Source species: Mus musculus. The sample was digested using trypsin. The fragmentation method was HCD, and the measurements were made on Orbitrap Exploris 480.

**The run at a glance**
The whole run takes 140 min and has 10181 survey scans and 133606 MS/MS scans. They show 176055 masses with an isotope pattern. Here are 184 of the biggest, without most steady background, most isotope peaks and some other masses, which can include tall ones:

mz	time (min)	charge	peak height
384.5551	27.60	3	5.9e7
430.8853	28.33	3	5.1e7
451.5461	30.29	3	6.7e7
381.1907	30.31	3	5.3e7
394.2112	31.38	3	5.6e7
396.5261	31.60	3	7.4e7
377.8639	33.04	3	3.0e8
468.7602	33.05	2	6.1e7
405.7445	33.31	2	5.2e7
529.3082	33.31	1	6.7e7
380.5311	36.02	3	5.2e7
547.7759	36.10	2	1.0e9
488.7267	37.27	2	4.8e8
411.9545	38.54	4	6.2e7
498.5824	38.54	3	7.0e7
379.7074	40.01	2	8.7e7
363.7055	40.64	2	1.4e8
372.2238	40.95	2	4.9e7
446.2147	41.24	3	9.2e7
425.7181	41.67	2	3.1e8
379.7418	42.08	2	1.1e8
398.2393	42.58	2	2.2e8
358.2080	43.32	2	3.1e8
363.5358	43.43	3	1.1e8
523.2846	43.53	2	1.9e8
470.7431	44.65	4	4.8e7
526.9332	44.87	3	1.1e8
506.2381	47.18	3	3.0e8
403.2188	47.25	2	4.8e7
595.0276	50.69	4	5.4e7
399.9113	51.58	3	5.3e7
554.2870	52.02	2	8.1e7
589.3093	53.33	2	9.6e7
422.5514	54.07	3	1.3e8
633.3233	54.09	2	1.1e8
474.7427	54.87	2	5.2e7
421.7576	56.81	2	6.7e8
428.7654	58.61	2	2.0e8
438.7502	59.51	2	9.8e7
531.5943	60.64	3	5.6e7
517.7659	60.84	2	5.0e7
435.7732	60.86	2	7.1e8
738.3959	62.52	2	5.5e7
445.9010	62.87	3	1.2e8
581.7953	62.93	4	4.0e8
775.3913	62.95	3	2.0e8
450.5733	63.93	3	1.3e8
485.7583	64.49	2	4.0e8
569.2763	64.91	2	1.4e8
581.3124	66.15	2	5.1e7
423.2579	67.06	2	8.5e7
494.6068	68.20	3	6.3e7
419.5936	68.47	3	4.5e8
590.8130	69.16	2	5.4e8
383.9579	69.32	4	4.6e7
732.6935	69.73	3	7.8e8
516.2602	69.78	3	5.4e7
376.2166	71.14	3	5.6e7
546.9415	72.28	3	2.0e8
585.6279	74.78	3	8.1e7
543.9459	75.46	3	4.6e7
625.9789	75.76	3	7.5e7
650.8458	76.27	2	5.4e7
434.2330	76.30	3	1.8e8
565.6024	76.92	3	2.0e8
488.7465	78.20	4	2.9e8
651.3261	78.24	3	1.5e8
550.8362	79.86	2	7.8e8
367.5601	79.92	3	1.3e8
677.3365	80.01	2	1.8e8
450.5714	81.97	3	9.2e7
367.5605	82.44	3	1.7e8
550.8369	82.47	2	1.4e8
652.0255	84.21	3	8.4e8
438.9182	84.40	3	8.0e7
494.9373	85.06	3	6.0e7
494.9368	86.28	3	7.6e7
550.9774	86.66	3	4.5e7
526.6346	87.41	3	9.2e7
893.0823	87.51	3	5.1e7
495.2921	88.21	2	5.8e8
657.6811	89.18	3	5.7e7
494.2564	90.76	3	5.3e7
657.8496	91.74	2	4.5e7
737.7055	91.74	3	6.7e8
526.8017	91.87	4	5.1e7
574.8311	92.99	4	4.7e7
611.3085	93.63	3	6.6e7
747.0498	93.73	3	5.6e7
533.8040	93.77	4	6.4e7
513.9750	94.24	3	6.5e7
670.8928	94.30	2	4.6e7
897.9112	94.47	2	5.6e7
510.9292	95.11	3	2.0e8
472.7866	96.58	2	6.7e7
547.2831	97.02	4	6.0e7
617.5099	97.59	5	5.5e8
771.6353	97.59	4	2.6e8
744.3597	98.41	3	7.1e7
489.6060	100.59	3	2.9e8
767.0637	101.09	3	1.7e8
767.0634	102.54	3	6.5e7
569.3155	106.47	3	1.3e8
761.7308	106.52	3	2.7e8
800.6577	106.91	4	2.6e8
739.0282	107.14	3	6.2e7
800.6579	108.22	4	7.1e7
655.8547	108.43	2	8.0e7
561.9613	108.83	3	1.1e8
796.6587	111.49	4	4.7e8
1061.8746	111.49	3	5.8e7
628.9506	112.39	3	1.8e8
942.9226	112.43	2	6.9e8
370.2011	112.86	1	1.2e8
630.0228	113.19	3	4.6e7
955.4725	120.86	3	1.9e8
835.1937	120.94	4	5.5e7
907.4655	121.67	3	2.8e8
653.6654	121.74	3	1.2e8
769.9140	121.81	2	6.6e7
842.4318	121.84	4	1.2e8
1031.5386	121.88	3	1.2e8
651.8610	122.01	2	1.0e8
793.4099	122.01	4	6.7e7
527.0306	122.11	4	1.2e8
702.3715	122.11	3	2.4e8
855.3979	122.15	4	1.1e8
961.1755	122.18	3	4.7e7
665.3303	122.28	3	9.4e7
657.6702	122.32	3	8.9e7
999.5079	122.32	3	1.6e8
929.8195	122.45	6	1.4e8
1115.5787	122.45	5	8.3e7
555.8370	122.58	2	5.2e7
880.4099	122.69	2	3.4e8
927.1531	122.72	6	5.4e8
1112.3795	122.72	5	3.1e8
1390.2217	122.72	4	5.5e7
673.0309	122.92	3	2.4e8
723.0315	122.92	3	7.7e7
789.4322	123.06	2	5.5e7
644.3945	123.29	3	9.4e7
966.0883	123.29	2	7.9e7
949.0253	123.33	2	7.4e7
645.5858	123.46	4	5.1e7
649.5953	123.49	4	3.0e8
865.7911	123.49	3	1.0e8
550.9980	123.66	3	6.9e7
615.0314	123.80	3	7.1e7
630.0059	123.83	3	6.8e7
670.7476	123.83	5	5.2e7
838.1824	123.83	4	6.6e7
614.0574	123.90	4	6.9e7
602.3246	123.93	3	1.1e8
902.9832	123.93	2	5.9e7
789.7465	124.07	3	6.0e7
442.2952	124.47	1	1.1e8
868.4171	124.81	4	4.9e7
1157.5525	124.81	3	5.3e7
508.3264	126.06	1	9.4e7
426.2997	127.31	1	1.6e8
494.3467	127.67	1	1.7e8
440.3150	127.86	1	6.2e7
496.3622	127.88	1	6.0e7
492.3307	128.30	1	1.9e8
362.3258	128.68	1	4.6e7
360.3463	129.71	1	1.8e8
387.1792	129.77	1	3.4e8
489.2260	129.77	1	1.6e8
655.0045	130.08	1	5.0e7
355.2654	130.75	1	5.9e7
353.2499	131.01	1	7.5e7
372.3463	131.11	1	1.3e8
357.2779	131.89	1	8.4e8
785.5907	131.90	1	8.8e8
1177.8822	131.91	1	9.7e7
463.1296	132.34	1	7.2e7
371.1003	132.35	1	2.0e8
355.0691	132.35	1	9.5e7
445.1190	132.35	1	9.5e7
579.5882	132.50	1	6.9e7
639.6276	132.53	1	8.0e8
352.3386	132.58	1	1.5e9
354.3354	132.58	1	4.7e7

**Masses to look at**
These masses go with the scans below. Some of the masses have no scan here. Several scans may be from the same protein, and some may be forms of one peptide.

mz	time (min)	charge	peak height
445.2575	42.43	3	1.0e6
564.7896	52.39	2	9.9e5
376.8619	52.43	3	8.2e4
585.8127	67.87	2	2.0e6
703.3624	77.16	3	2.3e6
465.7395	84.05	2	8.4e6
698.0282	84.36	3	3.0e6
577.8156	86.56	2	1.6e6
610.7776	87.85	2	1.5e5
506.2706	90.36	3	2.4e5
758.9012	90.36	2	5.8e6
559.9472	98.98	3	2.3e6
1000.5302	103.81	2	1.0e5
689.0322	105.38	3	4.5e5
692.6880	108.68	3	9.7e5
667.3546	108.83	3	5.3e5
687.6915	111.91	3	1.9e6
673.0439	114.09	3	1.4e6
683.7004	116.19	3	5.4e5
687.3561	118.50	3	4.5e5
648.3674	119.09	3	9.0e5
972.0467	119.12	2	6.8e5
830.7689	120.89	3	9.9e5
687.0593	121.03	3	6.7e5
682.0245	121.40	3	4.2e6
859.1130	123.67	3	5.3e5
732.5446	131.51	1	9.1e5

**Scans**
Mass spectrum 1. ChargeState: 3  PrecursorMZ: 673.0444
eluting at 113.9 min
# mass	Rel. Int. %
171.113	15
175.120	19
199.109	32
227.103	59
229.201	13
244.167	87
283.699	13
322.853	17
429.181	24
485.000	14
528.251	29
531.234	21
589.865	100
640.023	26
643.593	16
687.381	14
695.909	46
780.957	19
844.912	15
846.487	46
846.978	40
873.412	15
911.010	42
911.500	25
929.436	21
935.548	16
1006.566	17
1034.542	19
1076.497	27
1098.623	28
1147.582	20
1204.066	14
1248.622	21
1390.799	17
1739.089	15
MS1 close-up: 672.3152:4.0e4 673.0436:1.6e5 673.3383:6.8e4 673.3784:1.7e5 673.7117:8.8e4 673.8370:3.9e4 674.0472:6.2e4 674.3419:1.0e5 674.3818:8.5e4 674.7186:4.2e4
Assigned peaks:
- 244.167: y_2
- 589.865: y_10^2
- 1390.799: y_12
- 695.909: y_12^2
- 780.957: y_14^2
- 846.487: y_15^2
- 911.010: y_16^2
- 640.023: y_17^3
- 528.251: b_5
- 687.381: y_12-NH3^2
- 171.113: int. AV
- 199.109: int. PE-CO
- 227.103: int. PE
- 429.181: int. PEMA
Candidate sequences:
1. VPEMAVPDVRLPEVQLPK [90%]

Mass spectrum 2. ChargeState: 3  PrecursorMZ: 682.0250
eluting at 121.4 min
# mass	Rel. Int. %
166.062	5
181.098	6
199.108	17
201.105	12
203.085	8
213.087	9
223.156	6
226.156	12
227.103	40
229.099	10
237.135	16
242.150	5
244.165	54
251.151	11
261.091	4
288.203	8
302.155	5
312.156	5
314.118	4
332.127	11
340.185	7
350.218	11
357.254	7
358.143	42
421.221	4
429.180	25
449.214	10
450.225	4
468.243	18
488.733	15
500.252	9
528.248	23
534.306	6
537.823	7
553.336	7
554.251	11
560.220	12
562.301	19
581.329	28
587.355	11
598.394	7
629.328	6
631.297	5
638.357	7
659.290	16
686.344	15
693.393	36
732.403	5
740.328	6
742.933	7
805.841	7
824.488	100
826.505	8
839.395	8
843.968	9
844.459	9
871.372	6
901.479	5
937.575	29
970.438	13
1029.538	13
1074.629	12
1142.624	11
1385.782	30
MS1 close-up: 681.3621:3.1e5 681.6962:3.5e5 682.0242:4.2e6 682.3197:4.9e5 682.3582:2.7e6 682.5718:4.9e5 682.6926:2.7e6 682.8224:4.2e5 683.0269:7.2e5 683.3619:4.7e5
Assigned peaks:
- 244.165: y_2
- 357.254: y_3
- 598.394: y_5
- 824.488: y_7
- 937.575: y_8
- 1074.629: y_9
- 537.823: y_9^2
- 587.355: y_10^2
- 1385.782: y_12
- 693.393: y_12^2
- 742.933: y_13^2
- 843.968: y_15^2
- 229.099: b_2
- 358.143: b_3
- 560.220: b_5
- 659.290: b_6
- 871.372: b_8
- 970.438: b_9
- 554.251: b_10^2
- 226.156: y_2-H2O
- 201.105: a_2
- 631.297: a_6
- 199.108: int. PE-CO
- 203.085: int. MA
- 213.087: int. PD
- 223.156: int. HL-CO
- 227.103: int. PE
- 237.135: int. VH
- 242.150: int. LQ
- 251.151: int. HL
- 261.091: int. EM
- 302.155: int. MAV
- 312.156: int. VPD
- 314.118: int. EMA-H2O
- 332.127: int. EMA
- 340.185: int. LPE
- 350.218: int. VHL
- 429.180: int. PEMA
- 449.214: int. PDVH
- 468.243: int. PELQ
- 528.248: int. PEMAV
- 562.301: int. PDVHL
- 581.329: int. PELQL
Candidate sequences:
1. MPEMAVPDVHLPELQLPK [99%]

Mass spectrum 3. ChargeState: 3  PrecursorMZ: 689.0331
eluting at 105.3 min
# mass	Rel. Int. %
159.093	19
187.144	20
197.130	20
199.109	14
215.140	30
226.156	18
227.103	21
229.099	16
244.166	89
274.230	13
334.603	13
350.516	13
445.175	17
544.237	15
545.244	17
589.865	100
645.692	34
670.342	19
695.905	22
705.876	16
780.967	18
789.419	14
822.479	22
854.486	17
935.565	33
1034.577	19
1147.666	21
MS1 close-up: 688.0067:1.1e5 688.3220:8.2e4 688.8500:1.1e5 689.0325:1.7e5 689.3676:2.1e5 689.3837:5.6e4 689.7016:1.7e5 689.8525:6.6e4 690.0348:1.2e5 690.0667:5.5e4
Assigned peaks:
- 244.166: y_2
- 589.865: y_10^2
- 695.905: y_12^2
- 780.967: y_14^2
- 854.486: y_15^2
- 229.099: b_2
- 226.156: y_2-H2O
- 822.479: y_15-CH4SO^2
- 445.175: int. PEM[Oxidation]A
Candidate sequences:
1. MPEM[Oxidation]AVPDVRLPEVQLPK [85%]
2. none of these [15%]

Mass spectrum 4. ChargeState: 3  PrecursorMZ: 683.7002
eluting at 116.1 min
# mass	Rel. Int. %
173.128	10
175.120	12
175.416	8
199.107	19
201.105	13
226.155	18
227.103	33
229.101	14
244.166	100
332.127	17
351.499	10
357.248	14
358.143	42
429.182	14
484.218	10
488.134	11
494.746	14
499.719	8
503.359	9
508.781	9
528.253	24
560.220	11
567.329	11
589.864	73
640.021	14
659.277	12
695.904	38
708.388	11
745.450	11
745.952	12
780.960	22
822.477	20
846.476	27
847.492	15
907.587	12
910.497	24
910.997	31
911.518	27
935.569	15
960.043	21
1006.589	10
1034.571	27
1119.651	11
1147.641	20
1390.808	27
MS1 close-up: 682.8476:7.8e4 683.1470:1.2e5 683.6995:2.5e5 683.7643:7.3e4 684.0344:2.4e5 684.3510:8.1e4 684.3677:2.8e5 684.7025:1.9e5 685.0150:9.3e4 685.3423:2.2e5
Compared with scan 3, the neutral mass is about 16.00 Da lighter. Recurring here: that scan's b_2, y_2, y_10^2, y_12^2 and y_14^2. Shifted by that mass, divided by the ion's charge: scan 3's y_15^2 to 846.476.
Assigned peaks:
- 244.166: y_2
- 357.248: y_3
- 589.864: y_10^2
- 1390.808: y_12
- 695.904: y_12^2
- 745.450: y_13^2
- 780.960: y_14^2
- 846.476: y_15^2
- 910.997: y_16^2
- 640.021: y_17^3
- 229.101: b_2
- 358.143: b_3
- 560.220: b_5
- 226.155: y_2-H2O
- 201.105: a_2
- 199.107: int. PE-CO
- 227.103: int. PE
- 332.127: int. EMA
- 429.182: int. PEMA
- 745.952: y_13^2 iso1
Candidate sequences:
1. MPEMAVPDVRLPEVQLPK [90%]

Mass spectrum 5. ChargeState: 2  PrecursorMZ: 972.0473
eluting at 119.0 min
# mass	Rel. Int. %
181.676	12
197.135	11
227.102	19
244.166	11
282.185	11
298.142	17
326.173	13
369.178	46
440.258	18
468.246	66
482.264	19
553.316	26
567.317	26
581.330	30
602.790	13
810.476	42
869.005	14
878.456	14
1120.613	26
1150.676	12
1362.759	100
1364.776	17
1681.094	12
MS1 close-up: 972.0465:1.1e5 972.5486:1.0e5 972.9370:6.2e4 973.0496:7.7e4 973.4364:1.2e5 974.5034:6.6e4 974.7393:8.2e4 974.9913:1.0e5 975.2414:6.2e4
Assigned peaks:
- 244.166: y_2
- 810.476: y_7
- 1150.676: y_10
- 1362.759: y_12
- 326.173: b_3
- 468.246: b_5
- 581.330: b_6
- 227.102: int. PE
- 298.142: int. PEA
- 369.178: int. PEAA
- 482.264: int. PEAAI
- 567.317: int. PEVQL
Candidate sequences:
1. VPEAAIPDVQLPEVQLPK [90%]

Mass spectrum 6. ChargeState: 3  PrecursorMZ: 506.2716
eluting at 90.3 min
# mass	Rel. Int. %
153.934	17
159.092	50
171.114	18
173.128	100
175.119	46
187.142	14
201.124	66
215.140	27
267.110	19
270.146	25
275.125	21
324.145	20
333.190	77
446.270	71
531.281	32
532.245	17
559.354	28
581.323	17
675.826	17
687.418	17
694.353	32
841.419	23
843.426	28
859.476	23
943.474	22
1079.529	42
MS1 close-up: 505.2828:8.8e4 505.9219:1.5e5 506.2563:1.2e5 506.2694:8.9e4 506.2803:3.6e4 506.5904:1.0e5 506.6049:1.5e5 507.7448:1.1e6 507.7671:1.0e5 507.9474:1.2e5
Assigned peaks:
- 175.119: y_1
- 333.190: y_3
- 446.270: y_4
- 559.354: y_5
- 687.418: y_6
- 859.476: y_8
- 201.124: b_2
- 270.146: b_3-H2O
- 173.128: a_2
Candidate sequences:
1. SLSLQEGDQLLSAR [99%]

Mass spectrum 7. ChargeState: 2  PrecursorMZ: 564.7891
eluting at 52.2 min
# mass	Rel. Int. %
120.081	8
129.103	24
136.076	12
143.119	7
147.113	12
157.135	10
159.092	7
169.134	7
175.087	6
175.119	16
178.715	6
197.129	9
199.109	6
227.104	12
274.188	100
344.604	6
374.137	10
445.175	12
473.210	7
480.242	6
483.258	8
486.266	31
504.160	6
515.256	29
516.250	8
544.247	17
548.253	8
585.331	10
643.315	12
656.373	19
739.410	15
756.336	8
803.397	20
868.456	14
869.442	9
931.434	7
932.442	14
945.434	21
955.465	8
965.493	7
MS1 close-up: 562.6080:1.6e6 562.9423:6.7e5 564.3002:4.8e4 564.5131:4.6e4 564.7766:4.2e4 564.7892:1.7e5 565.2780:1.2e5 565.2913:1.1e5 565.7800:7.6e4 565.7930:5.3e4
Assigned peaks:
- 175.119: y_1
- 274.188: y_2
- 486.266: y_4
- 585.331: y_5
- 656.373: y_6
- 803.397: y_7
- 932.442: y_8
- 515.256: y_9^2
- 197.129: b_2
- 473.210: b_4
- 544.247: b_5
- 643.315: b_6
- 739.410: y_7-CH4SO
- 868.456: y_8-CH4SO
- 483.258: y_9-CH4SO^2
- 169.134: a_2
- 516.250: a_5
- 199.109: int. PE-CO
- 227.104: int. PE
- 374.137: int. PEM[Oxidation]
- 445.175: int. PEM[Oxidation]A
Candidate sequences:
1. VPEM[Oxidation]AVPDVR [99%]

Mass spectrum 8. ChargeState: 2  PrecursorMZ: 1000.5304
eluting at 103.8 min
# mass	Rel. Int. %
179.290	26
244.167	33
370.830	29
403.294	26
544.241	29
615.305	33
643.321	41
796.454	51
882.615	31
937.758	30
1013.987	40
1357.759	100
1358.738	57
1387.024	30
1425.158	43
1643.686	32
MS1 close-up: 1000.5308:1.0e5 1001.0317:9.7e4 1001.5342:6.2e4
Assigned peaks:
- 244.167: y_2
- 796.454: y_7
- 1357.759: y_12
- 544.241: b_5
- 643.321: b_6
Candidate sequences:
1. VPEM[Oxidation]AVPDVHLPDVQLPK [60%]
2. none of these [40%]

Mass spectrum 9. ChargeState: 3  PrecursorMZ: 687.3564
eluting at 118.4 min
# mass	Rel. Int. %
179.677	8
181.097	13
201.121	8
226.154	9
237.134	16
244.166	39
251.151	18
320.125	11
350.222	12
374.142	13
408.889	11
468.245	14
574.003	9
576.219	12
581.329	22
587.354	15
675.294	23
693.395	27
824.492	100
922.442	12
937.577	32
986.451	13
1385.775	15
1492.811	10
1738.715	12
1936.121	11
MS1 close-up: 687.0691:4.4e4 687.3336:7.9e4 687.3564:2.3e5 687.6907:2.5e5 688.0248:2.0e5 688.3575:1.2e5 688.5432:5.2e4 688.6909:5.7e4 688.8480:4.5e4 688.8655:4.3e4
Against scan 2, this peptide measures about 15.99 Da heavier. Shared peaks include scan 2's y_2, y_7, y_8, y_10^2, y_12 and y_12^2. Shifted by that mass: that scan's b_3 to 374.142, b_5 to 576.219, b_6 to 675.294, b_9 to 986.451.
Assigned peaks:
- 244.166: y_2
- 824.492: y_7
- 937.577: y_8
- 587.354: y_10^2
- 1385.775: y_12
- 693.395: y_12^2
- 374.142: b_3
- 576.219: b_5
- 675.294: b_6
- 986.451: b_9
- 226.154: y_2-H2O
- 181.097: b_2-CH4SO
- 922.442: b_9-CH4SO
- 237.134: int. VH
- 251.151: int. HL
- 350.222: int. VHL
- 468.245: int. PELQ
- 581.329: int. PELQL
Candidate sequences:
1. M[Oxidation]PEMAVPDVHLPELQLPK [85%]
2. none of these [15%]

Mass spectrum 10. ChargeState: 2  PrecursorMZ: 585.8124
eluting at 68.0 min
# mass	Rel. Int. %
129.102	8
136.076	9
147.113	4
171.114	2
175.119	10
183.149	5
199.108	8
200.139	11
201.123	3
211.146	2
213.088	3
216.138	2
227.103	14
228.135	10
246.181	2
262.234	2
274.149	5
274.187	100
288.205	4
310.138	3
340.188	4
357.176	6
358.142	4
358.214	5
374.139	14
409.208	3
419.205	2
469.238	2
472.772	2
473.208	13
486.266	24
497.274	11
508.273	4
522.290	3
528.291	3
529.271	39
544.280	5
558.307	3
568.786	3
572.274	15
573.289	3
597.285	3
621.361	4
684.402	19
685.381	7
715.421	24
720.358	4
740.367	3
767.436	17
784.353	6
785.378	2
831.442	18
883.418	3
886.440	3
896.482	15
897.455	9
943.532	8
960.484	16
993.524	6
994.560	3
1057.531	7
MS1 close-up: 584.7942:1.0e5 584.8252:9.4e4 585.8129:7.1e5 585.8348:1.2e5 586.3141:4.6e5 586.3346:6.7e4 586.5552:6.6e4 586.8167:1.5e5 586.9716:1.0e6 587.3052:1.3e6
Assigned peaks:
- 175.119: y_1
- 274.187: y_2
- 486.266: y_4
- 684.402: y_6
- 831.442: y_7
- 960.484: y_8
- 1057.531: y_9
- 529.271: y_9^2
- 211.146: b_2
- 340.188: b_3
- 469.238: y_4-NH3
- 896.482: y_8-CH4SO
- 497.274: y_9-CH4SO^2
- 522.290: b_5-CH4SO
- 621.361: b_6-CH4SO
- 183.149: a_2
- 199.108: int. PE-CO
- 213.088: int. PD
- 227.103: int. PE
- 374.139: int. PEM[Oxidation]
- 473.208: int. PEM[Oxidation]V
- 572.274: int. PEM[Oxidation]VV
Candidate sequences:
1. IPEM[Oxidation]VVPDVR [99%]

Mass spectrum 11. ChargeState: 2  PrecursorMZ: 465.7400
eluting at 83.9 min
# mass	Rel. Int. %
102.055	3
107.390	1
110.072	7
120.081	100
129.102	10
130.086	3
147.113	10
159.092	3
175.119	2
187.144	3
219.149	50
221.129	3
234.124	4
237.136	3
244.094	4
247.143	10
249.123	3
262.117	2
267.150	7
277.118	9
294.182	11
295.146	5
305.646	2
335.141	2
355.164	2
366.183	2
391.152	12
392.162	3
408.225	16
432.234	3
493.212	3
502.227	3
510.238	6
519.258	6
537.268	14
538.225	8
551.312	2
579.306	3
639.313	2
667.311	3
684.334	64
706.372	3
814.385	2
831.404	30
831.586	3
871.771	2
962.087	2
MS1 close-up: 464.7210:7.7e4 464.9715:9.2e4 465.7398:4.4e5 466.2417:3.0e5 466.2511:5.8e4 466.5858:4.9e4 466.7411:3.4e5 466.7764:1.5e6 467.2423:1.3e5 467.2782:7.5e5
Assigned peaks:
- 147.113: y_1
- 294.182: y_2
- 408.225: y_3
- 537.268: y_4
- 684.334: y_5
- 831.404: y_6
- 247.143: b_2
- 129.102: y_1-H2O
- 130.086: y_1-NH3
- 519.258: y_4-H2O
- 667.311: y_5-NH3
- 814.385: y_6-NH3
- 219.149: a_2
- 234.124: int. NF-CO
- 244.094: int. EN
- 249.123: int. FE-CO
- 262.117: int. NF
- 267.150: int. FF-CO
- 277.118: int. FE
- 295.146: int. FF
- 102.055: imm E
- 120.081: imm F
Candidate sequences:
1. VFFENFK [99%]

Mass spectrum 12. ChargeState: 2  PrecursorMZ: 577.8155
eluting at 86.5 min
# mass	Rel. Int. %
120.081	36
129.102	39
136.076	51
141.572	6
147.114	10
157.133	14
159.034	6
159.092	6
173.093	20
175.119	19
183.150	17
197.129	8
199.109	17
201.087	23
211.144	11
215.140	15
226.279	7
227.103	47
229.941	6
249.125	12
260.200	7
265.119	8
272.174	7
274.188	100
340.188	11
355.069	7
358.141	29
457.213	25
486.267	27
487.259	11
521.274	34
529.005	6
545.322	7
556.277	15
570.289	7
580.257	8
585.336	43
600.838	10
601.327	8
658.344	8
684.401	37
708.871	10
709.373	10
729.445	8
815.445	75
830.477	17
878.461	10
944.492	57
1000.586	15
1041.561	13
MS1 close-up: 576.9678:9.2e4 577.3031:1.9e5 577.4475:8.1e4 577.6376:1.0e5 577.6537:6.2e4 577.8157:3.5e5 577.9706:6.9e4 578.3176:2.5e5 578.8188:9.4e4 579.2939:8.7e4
Compared with scan 10, the neutral mass is about 15.99 Da lighter. The peaks in common include scan 10's b_2, b_3, y_1, y_2, y_4 and y_6. Shifted by that mass, divided by the ion's charge: scan 10's y_7 to 815.445, y_8 to 944.492, y_9^2 to 521.274.
Assigned peaks:
- 175.119: y_1
- 274.188: y_2
- 486.267: y_4
- 585.336: y_5
- 684.401: y_6
- 815.445: y_7
- 944.492: y_8
- 521.274: y_9^2
- 211.144: b_2
- 340.188: b_3
- 183.150: a_2
- 197.129: int. VP
- 199.109: int. PE-CO
- 227.103: int. PE
- 358.141: int. PEM
- 457.213: int. PEMV
- 556.277: int. PEMVV
Candidate sequences:
1. IPEMVVPDVR [99%]

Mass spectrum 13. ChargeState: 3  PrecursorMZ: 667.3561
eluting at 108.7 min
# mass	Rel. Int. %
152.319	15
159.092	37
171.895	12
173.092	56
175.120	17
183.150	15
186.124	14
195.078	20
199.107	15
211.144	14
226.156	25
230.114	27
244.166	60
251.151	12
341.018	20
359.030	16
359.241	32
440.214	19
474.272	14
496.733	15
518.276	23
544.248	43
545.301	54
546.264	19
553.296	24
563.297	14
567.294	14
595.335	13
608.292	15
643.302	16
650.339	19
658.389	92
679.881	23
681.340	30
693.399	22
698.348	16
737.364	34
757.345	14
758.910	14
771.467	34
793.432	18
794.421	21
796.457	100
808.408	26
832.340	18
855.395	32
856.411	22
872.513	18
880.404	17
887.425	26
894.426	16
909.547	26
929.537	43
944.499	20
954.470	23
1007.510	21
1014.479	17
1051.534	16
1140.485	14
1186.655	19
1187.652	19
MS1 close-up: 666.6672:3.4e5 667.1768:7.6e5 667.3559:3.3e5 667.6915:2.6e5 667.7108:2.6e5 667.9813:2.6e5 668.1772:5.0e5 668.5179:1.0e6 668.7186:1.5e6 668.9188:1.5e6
Assigned peaks:
- 244.166: y_2
- 796.457: y_7
- 909.547: y_8
- 544.248: b_5
- 643.302: b_6
- 855.395: b_8
- 954.470: b_9
- 546.264: b_10^2
- 226.156: y_2-H2O
- 440.214: int. PDVQ
- 553.296: int. PDVQL
Candidate sequences:
1. VPEM[Oxidation]AVPDVHLPDVQLPK [90%]

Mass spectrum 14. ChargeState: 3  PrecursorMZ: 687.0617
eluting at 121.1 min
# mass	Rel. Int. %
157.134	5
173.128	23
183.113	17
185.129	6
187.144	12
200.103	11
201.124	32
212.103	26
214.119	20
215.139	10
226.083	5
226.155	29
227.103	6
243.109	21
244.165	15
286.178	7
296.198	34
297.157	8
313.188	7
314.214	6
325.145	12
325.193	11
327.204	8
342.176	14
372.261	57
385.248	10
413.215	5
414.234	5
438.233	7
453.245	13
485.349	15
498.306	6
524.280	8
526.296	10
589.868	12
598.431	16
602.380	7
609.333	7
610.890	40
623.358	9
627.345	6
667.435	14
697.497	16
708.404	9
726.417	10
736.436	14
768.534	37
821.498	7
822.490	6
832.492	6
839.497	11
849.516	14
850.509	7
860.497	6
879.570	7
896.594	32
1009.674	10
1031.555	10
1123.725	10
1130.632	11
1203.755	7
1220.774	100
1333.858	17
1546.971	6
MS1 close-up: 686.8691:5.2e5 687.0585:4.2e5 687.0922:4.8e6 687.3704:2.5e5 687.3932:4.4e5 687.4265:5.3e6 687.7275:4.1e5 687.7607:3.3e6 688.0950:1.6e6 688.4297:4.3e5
Assigned peaks:
- 244.165: y_2
- 589.868: y_10^2
- 860.497: y_15^2
- 226.155: y_2-H2O
- 736.436: y_13-H2O^2
Candidate sequences:
1. IPEMVVPDVRLPEVQLPK [60%]
2. none of these [40%]

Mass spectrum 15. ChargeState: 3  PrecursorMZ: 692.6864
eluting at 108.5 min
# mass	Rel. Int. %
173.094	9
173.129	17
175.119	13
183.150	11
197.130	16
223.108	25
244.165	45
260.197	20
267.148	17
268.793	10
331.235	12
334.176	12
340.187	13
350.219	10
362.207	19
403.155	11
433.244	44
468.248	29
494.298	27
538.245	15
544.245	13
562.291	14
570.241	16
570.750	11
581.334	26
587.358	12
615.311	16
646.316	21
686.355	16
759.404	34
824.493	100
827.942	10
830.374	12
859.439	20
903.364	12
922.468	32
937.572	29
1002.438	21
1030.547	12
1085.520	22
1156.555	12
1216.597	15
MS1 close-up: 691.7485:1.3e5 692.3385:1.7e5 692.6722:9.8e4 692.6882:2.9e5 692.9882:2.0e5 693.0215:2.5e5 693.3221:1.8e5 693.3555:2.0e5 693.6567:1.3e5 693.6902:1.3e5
Compared with scan 9, the neutral mass is about 15.99 Da heavier. Shared peaks include that scan's y_2, y_7, y_8 and y_10^2. Moved by the same mass: scan 9's b_9 to 1002.438.
Assigned peaks:
- 244.165: y_2
- 824.493: y_7
- 937.572: y_8
- 587.358: y_10^2
- 903.364: b_8
- 1002.438: b_9
- 570.241: b_10^2
- 340.187: int. LPE
- 350.219: int. VHL
- 468.248: int. PELQ
- 544.245: int. PEM[Oxidation]AV
- 581.334: int. PELQL
Candidate sequences:
1. M[Oxidation]PEM[Oxidation]AVPDVHLPELQLPK [90%]

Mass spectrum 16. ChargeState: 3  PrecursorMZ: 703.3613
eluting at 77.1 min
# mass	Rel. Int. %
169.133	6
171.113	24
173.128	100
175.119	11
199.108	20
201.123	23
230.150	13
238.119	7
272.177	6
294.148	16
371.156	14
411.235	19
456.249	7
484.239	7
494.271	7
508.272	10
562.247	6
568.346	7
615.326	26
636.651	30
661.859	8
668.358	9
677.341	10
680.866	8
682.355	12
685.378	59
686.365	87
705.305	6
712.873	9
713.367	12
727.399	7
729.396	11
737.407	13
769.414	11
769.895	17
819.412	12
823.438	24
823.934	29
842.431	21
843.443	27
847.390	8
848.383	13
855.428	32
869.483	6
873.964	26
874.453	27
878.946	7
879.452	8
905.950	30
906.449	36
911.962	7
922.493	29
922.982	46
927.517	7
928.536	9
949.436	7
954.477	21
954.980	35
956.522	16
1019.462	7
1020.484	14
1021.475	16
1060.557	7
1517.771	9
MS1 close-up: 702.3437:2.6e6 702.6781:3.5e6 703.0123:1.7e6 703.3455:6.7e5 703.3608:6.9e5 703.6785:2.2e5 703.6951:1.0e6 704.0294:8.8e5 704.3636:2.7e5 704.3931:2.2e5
Assigned peaks:
- 294.148: y_2
- 677.341: y_12^2
- 712.873: y_13^2
- 769.414: y_14^2
- 855.428: y_16^2
- 905.950: y_17^2
- 954.477: y_18^2
- 636.651: y_18^3
- 201.123: b_2
- 456.249: b_5
- 843.443: b_17^2
- 230.150: y_2-CH4SO
- 680.866: y_13-CH4SO^2
- 737.407: y_14-CH4SO^2
- 173.128: a_2
- 371.156: int. PTGD
- 484.239: int. PTGDL
- 906.449: y_17^2 iso1
- 954.980: y_18^2 iso1
Candidate sequences:
1. TVPTGDLALRPGTVSGYEM[Oxidation]K [90%]

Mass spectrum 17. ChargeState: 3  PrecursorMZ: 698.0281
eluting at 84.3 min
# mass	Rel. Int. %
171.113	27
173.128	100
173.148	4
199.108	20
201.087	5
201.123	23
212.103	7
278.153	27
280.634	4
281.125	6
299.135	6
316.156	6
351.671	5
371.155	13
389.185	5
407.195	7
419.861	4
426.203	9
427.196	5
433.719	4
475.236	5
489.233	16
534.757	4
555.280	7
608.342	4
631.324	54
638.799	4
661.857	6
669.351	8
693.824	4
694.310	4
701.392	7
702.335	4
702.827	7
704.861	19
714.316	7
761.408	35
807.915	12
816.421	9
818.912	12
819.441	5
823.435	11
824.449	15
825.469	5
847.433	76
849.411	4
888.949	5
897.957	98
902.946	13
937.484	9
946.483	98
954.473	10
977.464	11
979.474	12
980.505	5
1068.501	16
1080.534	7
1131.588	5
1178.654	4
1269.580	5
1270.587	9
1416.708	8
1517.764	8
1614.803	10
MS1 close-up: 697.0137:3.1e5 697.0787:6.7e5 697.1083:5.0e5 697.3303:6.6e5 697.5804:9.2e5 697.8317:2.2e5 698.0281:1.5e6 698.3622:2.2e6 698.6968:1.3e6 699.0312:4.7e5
Relative to scan 16, the neutral mass is about 16.00 Da lighter. The peaks in common include scan 16's b_2. Shifted by that mass, divided by the ion's charge: scan 16's y_2 to 278.153, y_12^2 to 669.351, y_13^2 to 704.861, y_14^2 to 761.408, y_16^2 to 847.433.
Assigned peaks:
- 278.153: y_2
- 407.195: y_3
- 714.316: y_6
- 1068.501: y_10
- 534.757: y_10^2
- 669.351: y_12^2
- 704.861: y_13^2
- 761.408: y_14^2
- 818.912: y_15^2
- 847.433: y_16^2
- 897.957: y_17^2
- 946.483: y_18^2
- 631.324: y_18^3
- 201.123: b_2
- 1178.654: b_12
- 389.185: y_3-H2O
- 888.949: y_17-H2O^2
- 937.484: y_18-H2O^2
- 173.128: a_2
- 171.113: int. PT-CO
- 199.108: int. PT
- 371.155: int. PTGD
- 555.280: int. PTGDLA
Candidate sequences:
1. TVPTGDLALRPGTVSGYEMK [99%]
Likely also present: HSTPHAAFQPNSQIGEEMSQNSFIK, 4+, precursor 697.08. Ions: y_5 608.342, b_7 702.335, y_7 823.435, y_8 954.473, b_9 977.464, y_11 1269.580

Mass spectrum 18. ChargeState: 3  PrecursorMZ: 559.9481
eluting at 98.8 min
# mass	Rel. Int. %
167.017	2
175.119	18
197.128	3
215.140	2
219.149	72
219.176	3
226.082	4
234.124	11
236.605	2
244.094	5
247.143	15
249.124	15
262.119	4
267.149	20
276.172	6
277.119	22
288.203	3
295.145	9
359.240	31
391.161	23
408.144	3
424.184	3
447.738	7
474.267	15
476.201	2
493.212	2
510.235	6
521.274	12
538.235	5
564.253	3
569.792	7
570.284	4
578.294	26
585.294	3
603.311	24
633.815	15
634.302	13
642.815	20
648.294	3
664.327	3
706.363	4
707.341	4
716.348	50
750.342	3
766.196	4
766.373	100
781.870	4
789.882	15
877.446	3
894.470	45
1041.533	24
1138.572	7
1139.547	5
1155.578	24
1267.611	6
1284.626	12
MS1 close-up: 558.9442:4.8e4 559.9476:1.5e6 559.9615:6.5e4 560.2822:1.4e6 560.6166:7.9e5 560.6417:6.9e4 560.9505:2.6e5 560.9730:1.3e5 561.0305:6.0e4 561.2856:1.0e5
Against scan 11, this peptide measures about 747.36 Da heavier. The peaks in common include that scan's b_2. Shifted by that mass: that scan's y_1 to 894.470 (y_7 here), y_2 to 1041.533 (y_8 here), y_3 to 1155.578 (y_9 here), y_4 to 1284.626 (y_10 here).
Assigned peaks:
- 175.119: y_1
- 288.203: y_2
- 359.240: y_3
- 474.267: y_4
- 603.311: y_5
- 766.373: y_6
- 894.470: y_7
- 447.738: y_7^2
- 1041.533: y_8
- 521.274: y_8^2
- 1155.578: y_9
- 578.294: y_9^2
- 1284.626: y_10
- 642.815: y_10^2
- 716.348: y_11^2
- 789.882: y_12^2
- 247.143: b_2
- 585.294: y_5-H2O
- 877.446: y_7-NH3
- 633.815: y_10-H2O^2
- 634.302: y_10-NH3^2
- 707.341: y_11-H2O^2
- 219.149: a_2
- 226.082: int. EN-H2O
- 234.124: int. NF-CO
- 244.094: int. EN
- 249.124: int. FE-CO
- 262.119: int. NF
- 267.149: int. FF-CO
- 276.172: int. FK
- 277.119: int. FE
- 295.145: int. FF
- 391.161: int. FEN
- 424.184: int. FFE
Candidate sequences:
1. VFFENFKYEDALR [99%]

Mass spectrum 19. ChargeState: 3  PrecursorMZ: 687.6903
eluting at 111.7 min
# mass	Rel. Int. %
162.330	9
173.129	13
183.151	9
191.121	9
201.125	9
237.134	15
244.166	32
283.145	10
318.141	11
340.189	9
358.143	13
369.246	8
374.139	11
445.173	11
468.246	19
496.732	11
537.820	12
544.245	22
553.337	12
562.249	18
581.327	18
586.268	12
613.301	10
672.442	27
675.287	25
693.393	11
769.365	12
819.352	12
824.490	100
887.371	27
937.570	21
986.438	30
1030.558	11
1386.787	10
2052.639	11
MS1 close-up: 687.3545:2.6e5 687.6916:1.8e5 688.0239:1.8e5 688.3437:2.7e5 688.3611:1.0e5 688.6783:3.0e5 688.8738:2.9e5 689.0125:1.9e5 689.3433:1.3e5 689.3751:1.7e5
Assigned peaks:
- 244.166: y_2
- 824.490: y_7
- 937.570: y_8
- 537.820: y_9^2
- 693.393: y_12^2
- 374.139: b_3
- 675.287: b_6
- 887.371: b_8
- 986.438: b_9
- 562.249: b_10^2
- 237.134: int. VH
- 340.189: int. LPE
- 358.143: int. PEM
- 468.246: int. PELQ
- 581.327: int. PELQL
Candidate sequences:
1. M[Oxidation]PEMAVPDVHLPELQLPK via the M+1 peak [75%]
2. MPEM[Oxidation]AVPDVHLPELQLPK via the M+1 peak [10%]
The peaks do not settle the modification site.

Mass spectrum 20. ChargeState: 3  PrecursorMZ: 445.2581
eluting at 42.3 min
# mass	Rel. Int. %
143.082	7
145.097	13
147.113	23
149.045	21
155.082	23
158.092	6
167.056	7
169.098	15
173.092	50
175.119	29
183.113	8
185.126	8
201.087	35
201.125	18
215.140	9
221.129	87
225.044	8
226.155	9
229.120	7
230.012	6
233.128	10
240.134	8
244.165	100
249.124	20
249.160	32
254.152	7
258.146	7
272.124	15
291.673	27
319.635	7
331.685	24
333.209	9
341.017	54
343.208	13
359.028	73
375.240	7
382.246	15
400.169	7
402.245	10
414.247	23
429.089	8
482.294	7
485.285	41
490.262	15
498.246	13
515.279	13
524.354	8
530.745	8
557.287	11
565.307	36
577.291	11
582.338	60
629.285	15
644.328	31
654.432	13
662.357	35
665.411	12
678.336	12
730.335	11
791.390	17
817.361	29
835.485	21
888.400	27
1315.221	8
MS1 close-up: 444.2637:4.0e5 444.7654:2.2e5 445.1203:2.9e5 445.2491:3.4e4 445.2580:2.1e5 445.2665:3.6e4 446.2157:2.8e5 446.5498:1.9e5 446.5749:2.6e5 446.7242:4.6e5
Assigned peaks:
- 175.119: y_1
- 343.208: y_3
- 414.247: y_4
- 485.285: y_5
- 582.338: y_6
- 291.673: y_6^2
- 835.485: y_9
- 482.294: y_10^2
- 201.087: b_2
- 272.124: b_3
- 158.092: y_1-NH3
- 565.307: y_6-NH3
- 173.092: a_2
- 240.134: int. PAA
- 254.152: int. GPV
- 382.246: int. VKGP
Candidate sequences:
1. AEAVKGPVPAAPAR [99%]

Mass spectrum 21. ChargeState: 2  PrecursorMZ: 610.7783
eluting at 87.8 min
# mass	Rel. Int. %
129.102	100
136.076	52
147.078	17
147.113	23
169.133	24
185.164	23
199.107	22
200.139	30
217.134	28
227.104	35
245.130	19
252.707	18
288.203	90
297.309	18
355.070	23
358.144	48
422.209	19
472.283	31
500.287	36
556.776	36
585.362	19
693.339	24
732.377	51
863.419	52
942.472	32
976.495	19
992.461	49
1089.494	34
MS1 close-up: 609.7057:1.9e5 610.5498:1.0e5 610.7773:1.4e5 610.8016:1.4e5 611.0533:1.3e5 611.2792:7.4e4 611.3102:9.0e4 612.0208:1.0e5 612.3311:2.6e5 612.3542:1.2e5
Assigned peaks:
- 288.203: y_2
- 500.287: y_4
- 732.377: y_6
- 863.419: y_7
- 992.461: y_8
- 358.144: b_3
Candidate sequences:
1. MPEMTMPDIR [99%]

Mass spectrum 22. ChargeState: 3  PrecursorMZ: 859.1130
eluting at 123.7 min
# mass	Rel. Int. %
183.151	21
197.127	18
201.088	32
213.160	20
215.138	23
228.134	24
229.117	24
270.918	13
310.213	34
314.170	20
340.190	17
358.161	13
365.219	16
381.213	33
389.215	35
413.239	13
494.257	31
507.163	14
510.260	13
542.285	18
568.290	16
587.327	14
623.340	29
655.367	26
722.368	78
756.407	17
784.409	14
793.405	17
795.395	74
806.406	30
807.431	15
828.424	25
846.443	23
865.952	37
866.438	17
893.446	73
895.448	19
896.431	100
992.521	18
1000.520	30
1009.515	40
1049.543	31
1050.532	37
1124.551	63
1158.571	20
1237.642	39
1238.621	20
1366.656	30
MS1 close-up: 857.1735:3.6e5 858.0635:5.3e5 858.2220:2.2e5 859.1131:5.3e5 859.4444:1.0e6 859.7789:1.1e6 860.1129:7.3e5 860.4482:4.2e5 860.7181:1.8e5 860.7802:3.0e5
Assigned peaks:
- 389.215: y_5
- 806.406: y_9
- 893.446: y_10
- 992.521: y_11
- 1049.543: y_12
- 201.088: b_2
- 314.170: b_3
- 413.239: b_4
- 542.285: b_5
- 655.367: b_6
- 895.448: y_19-H2O^2
- 228.134: int. VAG
Candidate sequences:
1. AELVEIIVETEAQTGVSGFNVAGGGK [90%]

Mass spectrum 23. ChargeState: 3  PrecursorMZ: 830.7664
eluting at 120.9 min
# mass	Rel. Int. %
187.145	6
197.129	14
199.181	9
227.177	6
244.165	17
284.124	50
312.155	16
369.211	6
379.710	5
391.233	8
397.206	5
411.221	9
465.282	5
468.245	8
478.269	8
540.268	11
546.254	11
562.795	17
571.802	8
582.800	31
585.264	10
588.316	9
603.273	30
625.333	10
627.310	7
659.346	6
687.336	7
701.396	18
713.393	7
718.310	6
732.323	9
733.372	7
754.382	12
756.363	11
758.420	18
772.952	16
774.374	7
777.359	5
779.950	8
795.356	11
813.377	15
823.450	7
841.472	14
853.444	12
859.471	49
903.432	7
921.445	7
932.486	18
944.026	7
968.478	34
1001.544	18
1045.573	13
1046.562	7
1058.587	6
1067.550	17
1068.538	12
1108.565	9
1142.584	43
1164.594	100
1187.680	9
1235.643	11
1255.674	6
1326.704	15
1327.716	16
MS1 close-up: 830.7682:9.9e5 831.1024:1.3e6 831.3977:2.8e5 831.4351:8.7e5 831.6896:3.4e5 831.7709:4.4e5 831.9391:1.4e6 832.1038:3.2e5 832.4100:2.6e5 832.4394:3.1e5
Assigned peaks:
- 244.165: y_2
- 391.233: y_3
- 478.269: y_4
- 625.333: y_5
- 754.382: y_6
- 853.444: y_7
- 968.478: y_8
- 1067.550: y_9
- 1164.594: y_10
- 582.800: y_10^2
- 1235.643: y_11
- 588.316: b_6
- 701.396: b_7
- 758.420: b_8
- 379.710: b_8^2
- 859.471: b_9
- 1142.584: b_12
- 571.802: b_12^2
- 1255.674: b_13
- 1326.704: b_14
- 841.472: b_9-H2O
- 562.795: b_12-H2O^2
- 197.129: int. PV
- 284.124: int. PAD
- 312.155: int. PVD
- 369.211: int. LGTP
- 397.206: int. PADL
- 411.221: int. PVDV
- 468.245: int. PADLA
- 540.268: int. PVDVE
- 687.336: int. PVDVEF
- 1327.716: b_14 iso1
Candidate sequences:
1. KMVTGALGTPADLAPVDVEFSFPK [99%]

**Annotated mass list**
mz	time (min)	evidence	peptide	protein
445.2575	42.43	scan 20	AEAVKGPVPAAPAR	Prx
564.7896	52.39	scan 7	VPEM[Oxidation]AVPDVR	Prx
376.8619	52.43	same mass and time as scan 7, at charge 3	VPEM[Oxidation]AVPDVR	Prx
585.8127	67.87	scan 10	IPEM[Oxidation]VVPDVR	Prx
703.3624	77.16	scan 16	TVPTGDLALRPGTVSGYEM[Oxidation]K	Prx
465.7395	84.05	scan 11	VFFENFK	Prx
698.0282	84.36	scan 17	TVPTGDLALRPGTVSGYEMK	Prx
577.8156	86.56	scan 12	IPEMVVPDVR	Prx
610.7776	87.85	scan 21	MPEMTMPDIR	Prx
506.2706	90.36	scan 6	SLSLQEGDQLLSAR	Prx
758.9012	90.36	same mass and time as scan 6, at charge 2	SLSLQEGDQLLSAR	Prx
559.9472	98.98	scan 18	VFFENFKYEDALR	Prx
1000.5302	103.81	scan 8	VPEM[Oxidation]AVPDVHLPDVQLPK (uncertain)	Prx, if the peptide is right
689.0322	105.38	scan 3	MPEM[Oxidation]AVPDVRLPEVQLPK	Prx
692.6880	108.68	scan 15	M[Oxidation]PEM[Oxidation]AVPDVHLPELQLPK	Prx
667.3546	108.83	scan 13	VPEM[Oxidation]AVPDVHLPDVQLPK	Prx
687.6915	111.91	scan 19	M[Oxidation]PEMAVPDVHLPELQLPK via the M+1 peak (site uncertain)	Prx
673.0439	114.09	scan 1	VPEMAVPDVRLPEVQLPK	Prx
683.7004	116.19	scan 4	MPEMAVPDVRLPEVQLPK	Prx
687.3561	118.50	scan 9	M[Oxidation]PEMAVPDVHLPELQLPK	Prx
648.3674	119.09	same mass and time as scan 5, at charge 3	VPEAAIPDVQLPEVQLPK	Prx
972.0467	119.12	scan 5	VPEAAIPDVQLPEVQLPK	Prx
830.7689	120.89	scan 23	KMVTGALGTPADLAPVDVEFSFPK	Prx
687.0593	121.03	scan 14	IPEMVVPDVRLPEVQLPK (uncertain)	Prx, if the peptide is right
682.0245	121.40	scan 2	MPEMAVPDVHLPELQLPK	Prx
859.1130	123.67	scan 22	AELVEIIVETEAQTGVSGFNVAGGGK	Prx
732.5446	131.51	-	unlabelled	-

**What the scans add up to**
- Scans 1, 2, 3, 4, 5, 6, 7, 9, 10, 11, 12, 13, 15, 16, 17, 18, 19, 20, 21, 22 and 23: 15 peptides of Periaxin (Prx, O55103). These scans cover residues 14-39, 56-82, 99-118, 139-162, 172-185, 456-473, 482-491, 539-556, 570-587, 596-613, 622-639 and 648-657 of its 1391 residues. Scans 8 and 14 may belong here too.